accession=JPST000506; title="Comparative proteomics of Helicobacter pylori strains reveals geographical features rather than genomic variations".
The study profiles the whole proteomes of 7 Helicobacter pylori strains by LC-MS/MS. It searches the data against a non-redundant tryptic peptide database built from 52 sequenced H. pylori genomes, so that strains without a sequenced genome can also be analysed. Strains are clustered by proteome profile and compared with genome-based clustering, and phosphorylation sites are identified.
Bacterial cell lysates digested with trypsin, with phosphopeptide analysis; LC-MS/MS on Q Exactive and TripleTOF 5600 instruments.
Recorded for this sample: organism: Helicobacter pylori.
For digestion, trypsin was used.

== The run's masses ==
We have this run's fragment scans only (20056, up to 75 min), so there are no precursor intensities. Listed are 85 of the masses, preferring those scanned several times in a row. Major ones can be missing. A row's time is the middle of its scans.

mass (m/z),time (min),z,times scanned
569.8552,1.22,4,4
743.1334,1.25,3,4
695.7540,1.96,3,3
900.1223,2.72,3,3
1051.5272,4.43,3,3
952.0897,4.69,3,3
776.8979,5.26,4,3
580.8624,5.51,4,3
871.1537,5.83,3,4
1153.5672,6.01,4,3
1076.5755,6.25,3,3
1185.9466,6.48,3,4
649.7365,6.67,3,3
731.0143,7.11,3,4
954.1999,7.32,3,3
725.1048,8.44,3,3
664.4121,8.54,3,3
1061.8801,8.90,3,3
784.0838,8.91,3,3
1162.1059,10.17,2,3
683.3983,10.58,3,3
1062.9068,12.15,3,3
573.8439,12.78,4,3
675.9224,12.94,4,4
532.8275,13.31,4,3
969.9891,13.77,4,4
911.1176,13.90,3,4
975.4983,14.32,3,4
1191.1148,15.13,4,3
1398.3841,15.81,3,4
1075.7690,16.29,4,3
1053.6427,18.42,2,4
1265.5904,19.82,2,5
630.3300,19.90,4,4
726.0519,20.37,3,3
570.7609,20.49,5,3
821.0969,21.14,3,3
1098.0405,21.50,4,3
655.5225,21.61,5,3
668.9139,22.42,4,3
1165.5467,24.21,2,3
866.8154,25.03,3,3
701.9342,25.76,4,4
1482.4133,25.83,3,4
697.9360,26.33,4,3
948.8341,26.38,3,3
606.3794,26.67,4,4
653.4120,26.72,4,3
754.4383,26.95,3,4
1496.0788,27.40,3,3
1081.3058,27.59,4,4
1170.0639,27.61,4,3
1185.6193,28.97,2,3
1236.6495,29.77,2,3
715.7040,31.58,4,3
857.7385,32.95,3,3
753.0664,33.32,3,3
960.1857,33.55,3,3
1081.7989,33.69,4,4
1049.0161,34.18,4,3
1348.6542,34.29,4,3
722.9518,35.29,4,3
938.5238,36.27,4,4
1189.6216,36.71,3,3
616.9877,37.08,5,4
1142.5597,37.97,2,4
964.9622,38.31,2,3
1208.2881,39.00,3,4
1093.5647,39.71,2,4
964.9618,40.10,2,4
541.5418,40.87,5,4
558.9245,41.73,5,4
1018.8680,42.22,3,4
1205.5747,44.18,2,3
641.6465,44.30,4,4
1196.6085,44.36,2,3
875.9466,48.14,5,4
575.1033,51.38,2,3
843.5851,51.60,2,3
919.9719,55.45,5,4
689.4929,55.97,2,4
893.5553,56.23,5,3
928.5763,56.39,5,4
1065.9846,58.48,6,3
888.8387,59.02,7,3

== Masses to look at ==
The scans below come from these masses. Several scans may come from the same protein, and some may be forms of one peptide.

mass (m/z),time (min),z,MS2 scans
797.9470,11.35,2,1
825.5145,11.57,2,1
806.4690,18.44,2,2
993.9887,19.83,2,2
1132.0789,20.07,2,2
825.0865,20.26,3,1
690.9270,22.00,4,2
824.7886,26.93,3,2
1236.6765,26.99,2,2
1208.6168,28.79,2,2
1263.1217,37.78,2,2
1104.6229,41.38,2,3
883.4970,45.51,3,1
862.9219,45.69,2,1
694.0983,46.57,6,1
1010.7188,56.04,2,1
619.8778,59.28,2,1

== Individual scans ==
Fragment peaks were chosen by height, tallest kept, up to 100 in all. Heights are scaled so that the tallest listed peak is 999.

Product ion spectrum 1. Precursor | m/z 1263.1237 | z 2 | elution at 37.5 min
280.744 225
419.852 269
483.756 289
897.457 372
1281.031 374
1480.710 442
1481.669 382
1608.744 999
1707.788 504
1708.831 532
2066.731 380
Ions assigned:
897.46,y7
1480.71,y11
1608.74,y12 +Q
1707.79,y13 +V
Putative peptide: QSVYLQVVQQYYEYFNNLAR [60%]; anything else [40%]

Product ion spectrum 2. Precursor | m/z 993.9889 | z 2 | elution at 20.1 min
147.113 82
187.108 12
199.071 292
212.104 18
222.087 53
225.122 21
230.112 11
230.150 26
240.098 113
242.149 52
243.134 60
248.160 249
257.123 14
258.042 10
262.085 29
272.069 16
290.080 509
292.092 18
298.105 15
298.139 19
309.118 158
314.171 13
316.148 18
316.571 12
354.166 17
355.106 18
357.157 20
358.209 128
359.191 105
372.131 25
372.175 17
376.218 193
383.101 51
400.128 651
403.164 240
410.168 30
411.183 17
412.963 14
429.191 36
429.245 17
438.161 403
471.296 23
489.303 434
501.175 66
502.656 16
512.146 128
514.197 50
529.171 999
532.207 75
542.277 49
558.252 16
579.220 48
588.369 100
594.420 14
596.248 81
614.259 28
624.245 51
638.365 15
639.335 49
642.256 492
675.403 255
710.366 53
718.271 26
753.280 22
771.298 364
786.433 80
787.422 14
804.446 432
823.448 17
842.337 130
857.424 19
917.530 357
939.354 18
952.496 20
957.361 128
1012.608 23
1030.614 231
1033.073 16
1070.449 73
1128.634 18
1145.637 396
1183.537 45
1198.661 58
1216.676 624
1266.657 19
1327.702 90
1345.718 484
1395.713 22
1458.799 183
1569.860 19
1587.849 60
Ions assigned:
147.11,y1 +K
248.16,y2 +T
376.22,y3 +Q
489.30,y4 +L
588.37,y5 +V
675.40,y6 +S
804.45,y7 +E
917.53,y8 +I
1030.61,y9 +L
1145.64,y10 +D
1216.68,y11 +A
1345.72,y12 +E
1458.80,y13 +L
1587.85,y14 +E
240.10,b2 +[-17.0265]-QQ
400.13,b3 +C[+57.0215]
529.17,b4 +E
642.26,b5 +L
771.30,b6 +E
842.34,b7 +A
957.36,b8 +D
1070.45,b9 +L
1183.54,b10 +I
230.15,y2-H2O
358.21,y3-H2O
359.19,y3-NH3
471.30,y4-H2O
786.43,y7-H2O
787.42,y7-NH3
1012.61,y9-H2O
1198.66,y11-H2O
1327.70,y12-H2O
222.09,b2-H2O
383.10,b3-NH3
512.15,b4-NH3
624.25,b5-H2O
753.28,b6-H2O
939.35,b8-H2O
212.10,a2
372.13,a3
501.18,a4
614.26,a5
187.11,SV internal
225.12,EL-H2O internal
230.11,QT internal
242.15,LQ internal
243.13,EL internal
262.09,C[+57.0215]E-CO internal
272.07,C[+57.0215]E-H2O internal
290.08,C[+57.0215]E internal
298.14,ESV-H2O internal
314.17,LEA internal
316.15,ESV internal
354.17,ELE-H2O internal
372.18,ELE internal
403.16,C[+57.0215]EL internal
429.19,LEAD internal
532.21,C[+57.0215]ELE internal
Putative peptide: [-17.0265]-QQC[+57.0215]ELEADLIESVLQTK [99%]

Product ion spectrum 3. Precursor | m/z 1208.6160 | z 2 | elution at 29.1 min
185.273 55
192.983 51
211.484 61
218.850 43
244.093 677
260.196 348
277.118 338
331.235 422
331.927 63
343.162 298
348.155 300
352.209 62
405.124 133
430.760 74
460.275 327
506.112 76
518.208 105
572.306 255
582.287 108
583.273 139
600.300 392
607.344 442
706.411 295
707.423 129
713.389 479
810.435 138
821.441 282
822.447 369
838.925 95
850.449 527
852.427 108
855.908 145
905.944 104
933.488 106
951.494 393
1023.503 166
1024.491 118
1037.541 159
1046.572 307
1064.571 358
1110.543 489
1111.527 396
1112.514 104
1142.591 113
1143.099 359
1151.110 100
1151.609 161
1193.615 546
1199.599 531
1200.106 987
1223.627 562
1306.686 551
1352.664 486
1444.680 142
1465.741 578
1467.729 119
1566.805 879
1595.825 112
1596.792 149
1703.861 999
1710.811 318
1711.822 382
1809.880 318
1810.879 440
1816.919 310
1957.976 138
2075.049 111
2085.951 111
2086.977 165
Ions assigned:
260.20,y2 +IK
331.24,y3 +A
460.28,y4 +E
607.34,y5 +F
706.41,y6 +V
821.44,y7 +D
1023.50,y9 +SD
1110.54,y10 +S
1223.63,y11 +L
1352.66,y12 +E
1465.74,y13 +I
1566.81,y14 +T
1703.86,y15 +H
852.43,y15^2+
1816.92,y16 +L
1037.54,y19^2+ +SGL
1151.11,y21^2+ +QV
244.09,b2 +DQ
343.16,b3 +V
600.30,b6 +SGL
713.39,b7 +L
850.45,b8 +H
951.49,b9 +T
1064.57,b10 +I
1193.62,b11 +E
1306.69,b12 +L
1595.83,b15 +SSD
1710.81,b16 +D
855.91,b16^2+
1809.88,b17 +V
2085.95,b19 +FE
1142.59,y21-NH3^2+
582.29,b6-H2O
583.27,b6-NH3
933.49,b9-H2O
1046.57,b10-H2O
572.31,a6
822.45,a8
1199.60,precursor-H2O^2+
1200.11,precursor-NH3^2+
277.12,FE internal
348.16,FEA internal
405.12,SSDD internal
707.42,y6 iso1
1024.49,y9 iso1
1151.61,y21^2+ iso1
1711.82,b16 iso1
1810.88,b17 iso1
2086.98,b19 iso1
Putative peptide: DQVSGLLHTIELSSDDVFEAIK [99%]

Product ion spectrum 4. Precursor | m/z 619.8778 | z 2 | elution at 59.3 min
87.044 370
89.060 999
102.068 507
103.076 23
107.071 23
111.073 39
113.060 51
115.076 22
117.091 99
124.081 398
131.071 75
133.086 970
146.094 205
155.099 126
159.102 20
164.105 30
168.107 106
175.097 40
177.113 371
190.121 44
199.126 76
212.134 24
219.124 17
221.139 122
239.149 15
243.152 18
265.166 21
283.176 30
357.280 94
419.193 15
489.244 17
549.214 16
Ions assigned:
243.15,b2 +NK
Putative peptide: NKPNITLLTPK [50%]; anything else [50%]

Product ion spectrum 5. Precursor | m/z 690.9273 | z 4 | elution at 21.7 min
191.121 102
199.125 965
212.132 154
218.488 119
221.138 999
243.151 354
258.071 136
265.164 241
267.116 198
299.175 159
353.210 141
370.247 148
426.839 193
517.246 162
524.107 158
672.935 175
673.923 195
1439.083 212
Ions assigned: nothing assigned
Putative peptide: unknown

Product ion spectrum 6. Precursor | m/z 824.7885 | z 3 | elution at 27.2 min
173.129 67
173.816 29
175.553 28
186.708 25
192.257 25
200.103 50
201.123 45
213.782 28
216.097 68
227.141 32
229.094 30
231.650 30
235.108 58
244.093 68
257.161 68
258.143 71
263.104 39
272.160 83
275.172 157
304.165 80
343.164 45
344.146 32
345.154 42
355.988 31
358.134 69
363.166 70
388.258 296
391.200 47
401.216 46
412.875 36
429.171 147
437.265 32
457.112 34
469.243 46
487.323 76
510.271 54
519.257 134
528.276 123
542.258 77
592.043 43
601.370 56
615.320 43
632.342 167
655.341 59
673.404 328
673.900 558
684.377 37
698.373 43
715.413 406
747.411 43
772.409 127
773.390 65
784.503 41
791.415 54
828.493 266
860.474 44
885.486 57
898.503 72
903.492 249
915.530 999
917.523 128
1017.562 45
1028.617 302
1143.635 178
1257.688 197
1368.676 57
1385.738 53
Ions assigned:
275.17,y2 +QK
388.26,y3 +L
487.32,y4 +V
601.37,y5 +N
715.41,y6 +N
828.49,y7 +L
915.53,y8 +S
1028.62,y9 +I
1143.64,y10 +D
1257.69,y11 +N
1385.74,y12 +Q
304.17,b3 +GVF
391.20,b4 +S
519.26,b5 +Q
632.34,b6 +I
903.49,b9 +SAI
257.16,y2-H2O
258.14,y2-NH3
698.37,y6-NH3
898.50,y8-NH3
684.38,y12-H2O^2+
615.32,b6-NH3
772.41,b8-H2O
773.39,b8-NH3
885.49,b9-H2O
173.13,IS-CO internal
200.10,AQ internal
201.12,IS internal
216.10,SQ internal
229.09,NN internal
235.11,FS internal
272.16,ISA internal
343.16,NDI internal
345.15,FSQ-H2O internal
358.13,QND internal
363.17,FSQ internal
429.17,AQND internal
Putative peptide: GVFSQISAILAQNDISLNNVLQK [99%]

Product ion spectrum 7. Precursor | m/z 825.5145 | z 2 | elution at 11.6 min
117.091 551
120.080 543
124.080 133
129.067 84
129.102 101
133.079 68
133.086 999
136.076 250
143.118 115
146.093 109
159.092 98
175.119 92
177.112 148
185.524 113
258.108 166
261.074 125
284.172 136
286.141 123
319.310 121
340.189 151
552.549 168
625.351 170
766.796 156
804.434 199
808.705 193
Ions assigned: nothing assigned
Putative peptide: unidentified

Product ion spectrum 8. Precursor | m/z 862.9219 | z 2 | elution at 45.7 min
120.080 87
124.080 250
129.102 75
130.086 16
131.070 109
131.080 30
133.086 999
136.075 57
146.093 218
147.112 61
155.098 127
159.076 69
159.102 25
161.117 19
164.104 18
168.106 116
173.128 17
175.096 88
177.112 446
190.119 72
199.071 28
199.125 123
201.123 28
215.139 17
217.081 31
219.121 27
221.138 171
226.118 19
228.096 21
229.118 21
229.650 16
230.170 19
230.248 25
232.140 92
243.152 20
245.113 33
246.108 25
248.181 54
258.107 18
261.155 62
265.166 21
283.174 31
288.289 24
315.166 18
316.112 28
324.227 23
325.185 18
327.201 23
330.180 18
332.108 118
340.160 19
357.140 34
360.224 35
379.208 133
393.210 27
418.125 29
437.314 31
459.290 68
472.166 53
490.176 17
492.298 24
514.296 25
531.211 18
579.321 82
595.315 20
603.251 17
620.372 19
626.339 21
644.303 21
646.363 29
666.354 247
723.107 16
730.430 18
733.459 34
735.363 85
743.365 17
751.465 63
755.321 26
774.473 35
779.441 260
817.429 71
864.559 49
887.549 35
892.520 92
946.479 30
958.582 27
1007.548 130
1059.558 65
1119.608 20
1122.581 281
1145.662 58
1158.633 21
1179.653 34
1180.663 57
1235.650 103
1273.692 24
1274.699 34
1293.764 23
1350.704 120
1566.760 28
Ions assigned:
232.14,y2 +GR
379.21,y3 +F
492.30,y4 +I
579.32,y5 +S
666.35,y6 +S
779.44,y7 +L
892.52,y8 +I
1007.55,y9 +D
1122.58,y10 +D
1235.65,y11 +L
1350.70,y12 +D
1566.76,y14 +SE
159.08,b2 +SA
246.11,b3 +S
490.18,b5 +ED
603.25,b6 +L
228.10,b3-H2O
357.14,b4-H2O
472.17,b5-H2O
131.08,a2
332.11,SED internal
120.08,F immonium
Putative peptide: SASEDLDDILSSIFGR [99%]

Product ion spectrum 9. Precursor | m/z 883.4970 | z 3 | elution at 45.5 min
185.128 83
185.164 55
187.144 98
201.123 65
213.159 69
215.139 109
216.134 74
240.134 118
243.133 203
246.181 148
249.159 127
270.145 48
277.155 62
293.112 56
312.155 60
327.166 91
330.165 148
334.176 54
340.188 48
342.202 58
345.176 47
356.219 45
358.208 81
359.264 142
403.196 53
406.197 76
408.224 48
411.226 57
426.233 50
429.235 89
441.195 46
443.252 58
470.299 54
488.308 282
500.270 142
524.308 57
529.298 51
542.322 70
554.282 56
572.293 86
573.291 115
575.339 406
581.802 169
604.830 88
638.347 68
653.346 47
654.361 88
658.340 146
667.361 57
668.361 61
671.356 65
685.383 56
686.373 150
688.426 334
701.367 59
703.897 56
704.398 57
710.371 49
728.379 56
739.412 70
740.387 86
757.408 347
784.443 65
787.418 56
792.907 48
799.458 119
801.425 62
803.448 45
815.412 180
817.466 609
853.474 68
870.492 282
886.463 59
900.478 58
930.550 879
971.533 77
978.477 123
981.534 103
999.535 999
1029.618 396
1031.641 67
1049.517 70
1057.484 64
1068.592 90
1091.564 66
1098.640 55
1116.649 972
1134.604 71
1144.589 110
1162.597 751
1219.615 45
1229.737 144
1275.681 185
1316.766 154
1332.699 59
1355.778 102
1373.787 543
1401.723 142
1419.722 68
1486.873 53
Ions assigned:
246.18,y2 +VK
359.26,y3 +L
488.31,y4 +E
575.34,y5 +S
688.43,y6 +L
817.47,y7 +E
930.55,y8 +L
1029.62,y9 +V
1116.65,y10 +S
1229.74,y11 +L
1316.77,y12 +S
1373.79,y13 +G
1486.87,y14 +I
185.13,b2 +AI
529.30,b5 +SKE
658.34,b6 +E
757.41,b7 +V
870.49,b8 +L
999.54,b9 +E
500.27,b9^2+
1162.60,b10 +Y
581.80,b10^2+
1275.68,b11 +I
638.35,b11^2+
1332.70,b12 +G
710.37,b13^2+ +S
470.30,y4-H2O
799.46,y7-H2O
1098.64,y10-H2O
1355.78,y13-H2O
740.39,b7-NH3
1144.59,b10-H2O
573.29,b10-NH3^2+
1401.72,b13-H2O
701.37,b13-H2O^2+
801.43,b15-H2O^2+
971.53,a9
1134.60,a10
185.16,VL-CO internal
201.12,IS internal
213.16,VL internal
215.14,LE-CO internal
216.13,SK internal
243.13,LE internal
249.16,YI-CO internal
277.16,YI internal
293.11,EY internal
312.16,ELS-H2O internal
327.17,SKE-H2O internal
330.17,ELS internal
334.18,YIG internal
342.20,EVL internal
345.18,SKE internal
356.22,LEL internal
406.20,LEY internal
429.24,SVLE internal
443.25,LELS internal
Putative peptide: AISKEEVLEYIGSLSVLELSELVK [99%]

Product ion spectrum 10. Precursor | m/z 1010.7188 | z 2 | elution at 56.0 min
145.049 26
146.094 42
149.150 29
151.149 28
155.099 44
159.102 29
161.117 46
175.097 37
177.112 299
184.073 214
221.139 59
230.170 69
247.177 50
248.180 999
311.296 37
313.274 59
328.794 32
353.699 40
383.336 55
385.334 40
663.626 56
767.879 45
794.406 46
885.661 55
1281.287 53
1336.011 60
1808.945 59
Ions assigned: nothing assigned
Putative peptide: unidentified

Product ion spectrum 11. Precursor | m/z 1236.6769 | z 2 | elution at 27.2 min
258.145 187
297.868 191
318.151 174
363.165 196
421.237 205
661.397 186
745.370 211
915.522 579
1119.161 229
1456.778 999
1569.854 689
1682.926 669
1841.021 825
Ions assigned:
915.52,y8
1456.78,y13
1569.85,y14 +L
1682.93,y15 +I
1841.02,y17 +SA
258.15,y2-NH3
363.17,FSQ internal
Putative peptide: GVFSQISAILAQNDISLNNVLQK [60%]; anything else [40%]

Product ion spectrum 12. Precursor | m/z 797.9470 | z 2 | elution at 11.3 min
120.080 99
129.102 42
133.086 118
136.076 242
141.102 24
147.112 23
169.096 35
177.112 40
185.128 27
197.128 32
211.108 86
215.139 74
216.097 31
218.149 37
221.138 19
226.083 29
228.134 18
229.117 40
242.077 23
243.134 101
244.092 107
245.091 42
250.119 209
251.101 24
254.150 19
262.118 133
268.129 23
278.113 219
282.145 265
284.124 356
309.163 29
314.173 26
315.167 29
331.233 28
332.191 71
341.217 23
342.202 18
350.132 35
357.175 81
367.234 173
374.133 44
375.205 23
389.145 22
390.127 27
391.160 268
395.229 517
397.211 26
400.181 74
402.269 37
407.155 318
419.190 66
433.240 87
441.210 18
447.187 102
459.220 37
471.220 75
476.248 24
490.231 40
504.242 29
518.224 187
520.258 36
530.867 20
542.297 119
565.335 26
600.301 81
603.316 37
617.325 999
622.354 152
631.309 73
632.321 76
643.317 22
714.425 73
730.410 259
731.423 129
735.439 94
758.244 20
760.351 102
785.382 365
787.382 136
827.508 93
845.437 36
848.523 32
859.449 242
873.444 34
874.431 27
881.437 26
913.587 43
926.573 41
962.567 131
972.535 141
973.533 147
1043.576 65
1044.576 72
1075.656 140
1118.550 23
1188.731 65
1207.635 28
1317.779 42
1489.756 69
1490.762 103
Ions assigned:
147.11,y1 +K
218.15,y2 +A
331.23,y3 +L
402.27,y4 +A
565.34,y5 +Y
622.35,y6 +G
735.44,y7 +I
848.52,y8 +L
962.57,y9 +N
1075.66,y10 +L
1188.73,y11 +I
1317.78,y12 +E
278.11,b2 +NY
407.16,b3 +E
973.53,b8
129.10,y1-H2O
389.15,b3-H2O
390.13,b3-NH3
250.12,a2
341.22,ILN internal
136.08,Y immonium
Putative peptide: NYEILNLIGYALAK [99%]

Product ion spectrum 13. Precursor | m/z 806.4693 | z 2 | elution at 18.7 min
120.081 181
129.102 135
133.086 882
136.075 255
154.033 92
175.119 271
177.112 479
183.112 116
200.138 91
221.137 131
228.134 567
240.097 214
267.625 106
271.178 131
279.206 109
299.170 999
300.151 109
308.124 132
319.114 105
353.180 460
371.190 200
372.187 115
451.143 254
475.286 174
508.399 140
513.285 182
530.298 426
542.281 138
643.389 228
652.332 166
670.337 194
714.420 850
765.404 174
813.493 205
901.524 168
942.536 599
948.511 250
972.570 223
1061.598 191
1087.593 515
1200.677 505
Ions assigned:
475.29,y4
901.52,y8
972.57,y9 +A
1087.59,y10 +D
1200.68,y11 +L
228.13,b2 +IN
299.17,b3 +A
129.10,y1-H2O
200.14,a2
271.18,a3
300.15,LDA internal
Putative peptide: INALLDALELALQSK [99%]

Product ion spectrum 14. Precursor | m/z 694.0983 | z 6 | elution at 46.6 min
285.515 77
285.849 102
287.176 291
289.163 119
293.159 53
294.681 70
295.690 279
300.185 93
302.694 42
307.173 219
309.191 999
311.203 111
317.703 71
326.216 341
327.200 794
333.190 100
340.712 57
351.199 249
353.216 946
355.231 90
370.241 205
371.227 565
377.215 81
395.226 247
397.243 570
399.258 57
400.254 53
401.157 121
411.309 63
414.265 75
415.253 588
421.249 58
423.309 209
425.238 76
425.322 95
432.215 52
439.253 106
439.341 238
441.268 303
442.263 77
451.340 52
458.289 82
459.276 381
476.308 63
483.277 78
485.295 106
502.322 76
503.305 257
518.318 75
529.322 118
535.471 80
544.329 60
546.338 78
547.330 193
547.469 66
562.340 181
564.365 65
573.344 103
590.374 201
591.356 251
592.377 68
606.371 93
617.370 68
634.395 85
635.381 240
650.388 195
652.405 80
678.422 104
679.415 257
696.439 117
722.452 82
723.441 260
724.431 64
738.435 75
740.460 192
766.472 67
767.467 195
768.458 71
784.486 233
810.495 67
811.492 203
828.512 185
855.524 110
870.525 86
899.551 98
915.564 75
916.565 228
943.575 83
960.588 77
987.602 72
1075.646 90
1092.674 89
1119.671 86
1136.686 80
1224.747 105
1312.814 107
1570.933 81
Ions assigned: nothing assigned
Putative peptide: unknown

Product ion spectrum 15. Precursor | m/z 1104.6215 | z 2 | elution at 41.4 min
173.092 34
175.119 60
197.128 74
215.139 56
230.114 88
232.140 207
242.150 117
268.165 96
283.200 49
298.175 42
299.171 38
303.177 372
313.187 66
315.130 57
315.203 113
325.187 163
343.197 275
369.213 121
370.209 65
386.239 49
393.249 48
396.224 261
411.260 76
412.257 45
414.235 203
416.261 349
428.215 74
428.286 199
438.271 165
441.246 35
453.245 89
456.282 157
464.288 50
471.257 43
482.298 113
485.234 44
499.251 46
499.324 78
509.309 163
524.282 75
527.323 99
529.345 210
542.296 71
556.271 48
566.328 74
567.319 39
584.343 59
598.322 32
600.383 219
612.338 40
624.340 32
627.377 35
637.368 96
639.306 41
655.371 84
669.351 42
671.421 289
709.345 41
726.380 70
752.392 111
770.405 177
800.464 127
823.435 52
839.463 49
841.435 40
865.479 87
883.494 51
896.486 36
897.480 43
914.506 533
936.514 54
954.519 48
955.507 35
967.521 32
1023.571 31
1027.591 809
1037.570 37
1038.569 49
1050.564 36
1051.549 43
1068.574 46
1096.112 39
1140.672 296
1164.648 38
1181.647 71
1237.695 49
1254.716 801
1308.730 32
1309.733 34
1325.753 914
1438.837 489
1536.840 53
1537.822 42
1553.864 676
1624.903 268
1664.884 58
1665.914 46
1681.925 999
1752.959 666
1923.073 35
Ions assigned:
175.12,y1 +R
232.14,y2 +G
303.18,y3 +A
416.26,y4 +L
529.35,y5 +L
600.38,y6 +A
671.42,y7 +A
800.46,y8 +E
914.51,y9 +N
1027.59,y10 +I
1140.67,y11 +I
1254.72,y12 +N
1325.75,y13 +A
1438.84,y14 +L
1553.86,y15 +D
1624.90,y16 +A
1681.93,y17 +G
1752.96,y18 +A
1923.07,y20 +GL
215.14,b2 +LT
343.20,b4 +AG
456.28,b5 +L
527.32,b6 +A
584.34,b7 +G
655.37,b8 +A
770.41,b9 +D
883.49,b10 +L
954.52,b11 +A
1068.57,b12 +N
1181.65,b13 +I
1537.82,b16 +INE
897.48,y9-NH3
1237.70,y12-NH3
1308.73,y13-NH3
1536.84,y15-NH3
1664.88,y17-NH3
197.13,b2-H2O
268.17,b3-H2O
325.19,b4-H2O
438.27,b5-H2O
509.31,b6-H2O
566.33,b7-H2O
637.37,b8-H2O
752.39,b9-H2O
865.48,b10-H2O
936.51,b11-H2O
1050.56,b12-H2O
1051.55,b12-NH3
315.20,a4
428.29,a5
499.32,a6
627.38,a8
1096.11,precursor-NH3^2+
173.09,TA internal
230.11,TAG internal
242.15,AGL internal
299.17,LAN internal
313.19,AGLA internal
315.13,NEA internal
412.26,LANI internal
428.22,INEA internal
955.51,b11 iso1
1309.73,y13-NH3 iso1
1665.91,y17-NH3 iso1
Putative peptide: LTAGLAGADLANIINEAALLAGR [99%]

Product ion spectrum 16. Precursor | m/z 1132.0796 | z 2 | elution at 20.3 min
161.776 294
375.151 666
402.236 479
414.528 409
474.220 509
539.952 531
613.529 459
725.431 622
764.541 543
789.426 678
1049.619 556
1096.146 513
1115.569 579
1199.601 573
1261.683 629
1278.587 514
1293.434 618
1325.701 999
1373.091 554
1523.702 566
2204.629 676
Ions assigned:
789.43,y6
1115.57,y8 +YY
1325.70,y10 +PI
375.15,b4
474.22,b5 +V
725.43,y6-CH4SO
1261.68,y10-CH4SO
Putative peptide: SDTAVIGFFPIYYPWM[+15.9949]IVK [90%]

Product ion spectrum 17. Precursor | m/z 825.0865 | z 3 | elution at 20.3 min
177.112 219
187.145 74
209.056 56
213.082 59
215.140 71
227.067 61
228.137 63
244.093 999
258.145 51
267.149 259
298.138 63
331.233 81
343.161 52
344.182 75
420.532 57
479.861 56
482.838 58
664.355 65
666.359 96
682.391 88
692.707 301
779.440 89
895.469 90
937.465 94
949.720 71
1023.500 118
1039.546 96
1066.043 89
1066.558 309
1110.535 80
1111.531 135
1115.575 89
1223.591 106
Ions assigned:
331.23,y3 +AIK
1023.50,y9
1110.54,y10 +S
1223.59,y11 +L
937.47,y16^2+
1066.04,y19^2+ +SGL
1115.58,y20^2+ +V
244.09,b2 +DQ
343.16,b3 +V
227.07,b2-NH3
187.15,TI-CO internal
215.14,TI internal
228.14,QV internal
258.15,SGL internal
344.18,TIE internal
Putative peptide: DQVSGLLH[+57.0215]TIELSSDDVFEAIK [30%]; DQVSGLLHTIE[+57.0215]LSSDDVFEAIK [5%]; anything else [65%]
The doubt is over which residue is modified.

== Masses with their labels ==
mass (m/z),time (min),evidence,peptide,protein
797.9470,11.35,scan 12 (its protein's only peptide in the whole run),NYEILNLIGYALAK,DUF3883 domain-containing protein (A0AAE7AQN1) (rests on one peptide)
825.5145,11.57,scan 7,unassigned,-
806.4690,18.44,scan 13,INALLDALELALQSK,thiE
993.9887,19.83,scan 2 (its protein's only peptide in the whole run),[-17.0265]-QQC[+57.0215]ELEADLIESVLQTK,Phosphate acetyltransferase (A0AB74KL00) (rests on one peptide)
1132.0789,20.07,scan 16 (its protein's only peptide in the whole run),SDTAVIGFFPIYYPWM[+15.9949]IVK,Uncharacterized protein (A0A0J8GZC8) (rests on one peptide)
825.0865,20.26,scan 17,DQVSGLLH[+57.0215]TIELSSDDVFEAIK (only a guess),"mreB, if the peptide is right"
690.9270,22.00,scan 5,unassigned,-
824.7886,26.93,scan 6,GVFSQISAILAQNDISLNNVLQK,hom
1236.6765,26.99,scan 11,GVFSQISAILAQNDISLNNVLQK (uncertain),"hom, if the peptide is right"
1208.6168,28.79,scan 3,DQVSGLLHTIELSSDDVFEAIK,mreB
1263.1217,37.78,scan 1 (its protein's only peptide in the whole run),QSVYLQVVQQYYEYFNNLAR (uncertain),"hefA, if the peptide is right (rests on one peptide)"
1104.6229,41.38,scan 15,LTAGLAGADLANIINEAALLAGR,ftsH
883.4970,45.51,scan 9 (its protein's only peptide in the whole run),AISKEEVLEYIGSLSVLELSELVK,rplL (rests on one peptide)
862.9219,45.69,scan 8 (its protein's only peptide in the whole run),SASEDLDDILSSIFGR,DnaJ domain-containing protein (A0AAE7P6F6) (rests on one peptide)
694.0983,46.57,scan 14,unassigned,-
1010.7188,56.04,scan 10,unassigned,-
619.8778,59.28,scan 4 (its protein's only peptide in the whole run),NKPNITLLTPK (only a guess),"a variant or close relative of fcl, if the peptide is right (rests on one peptide)"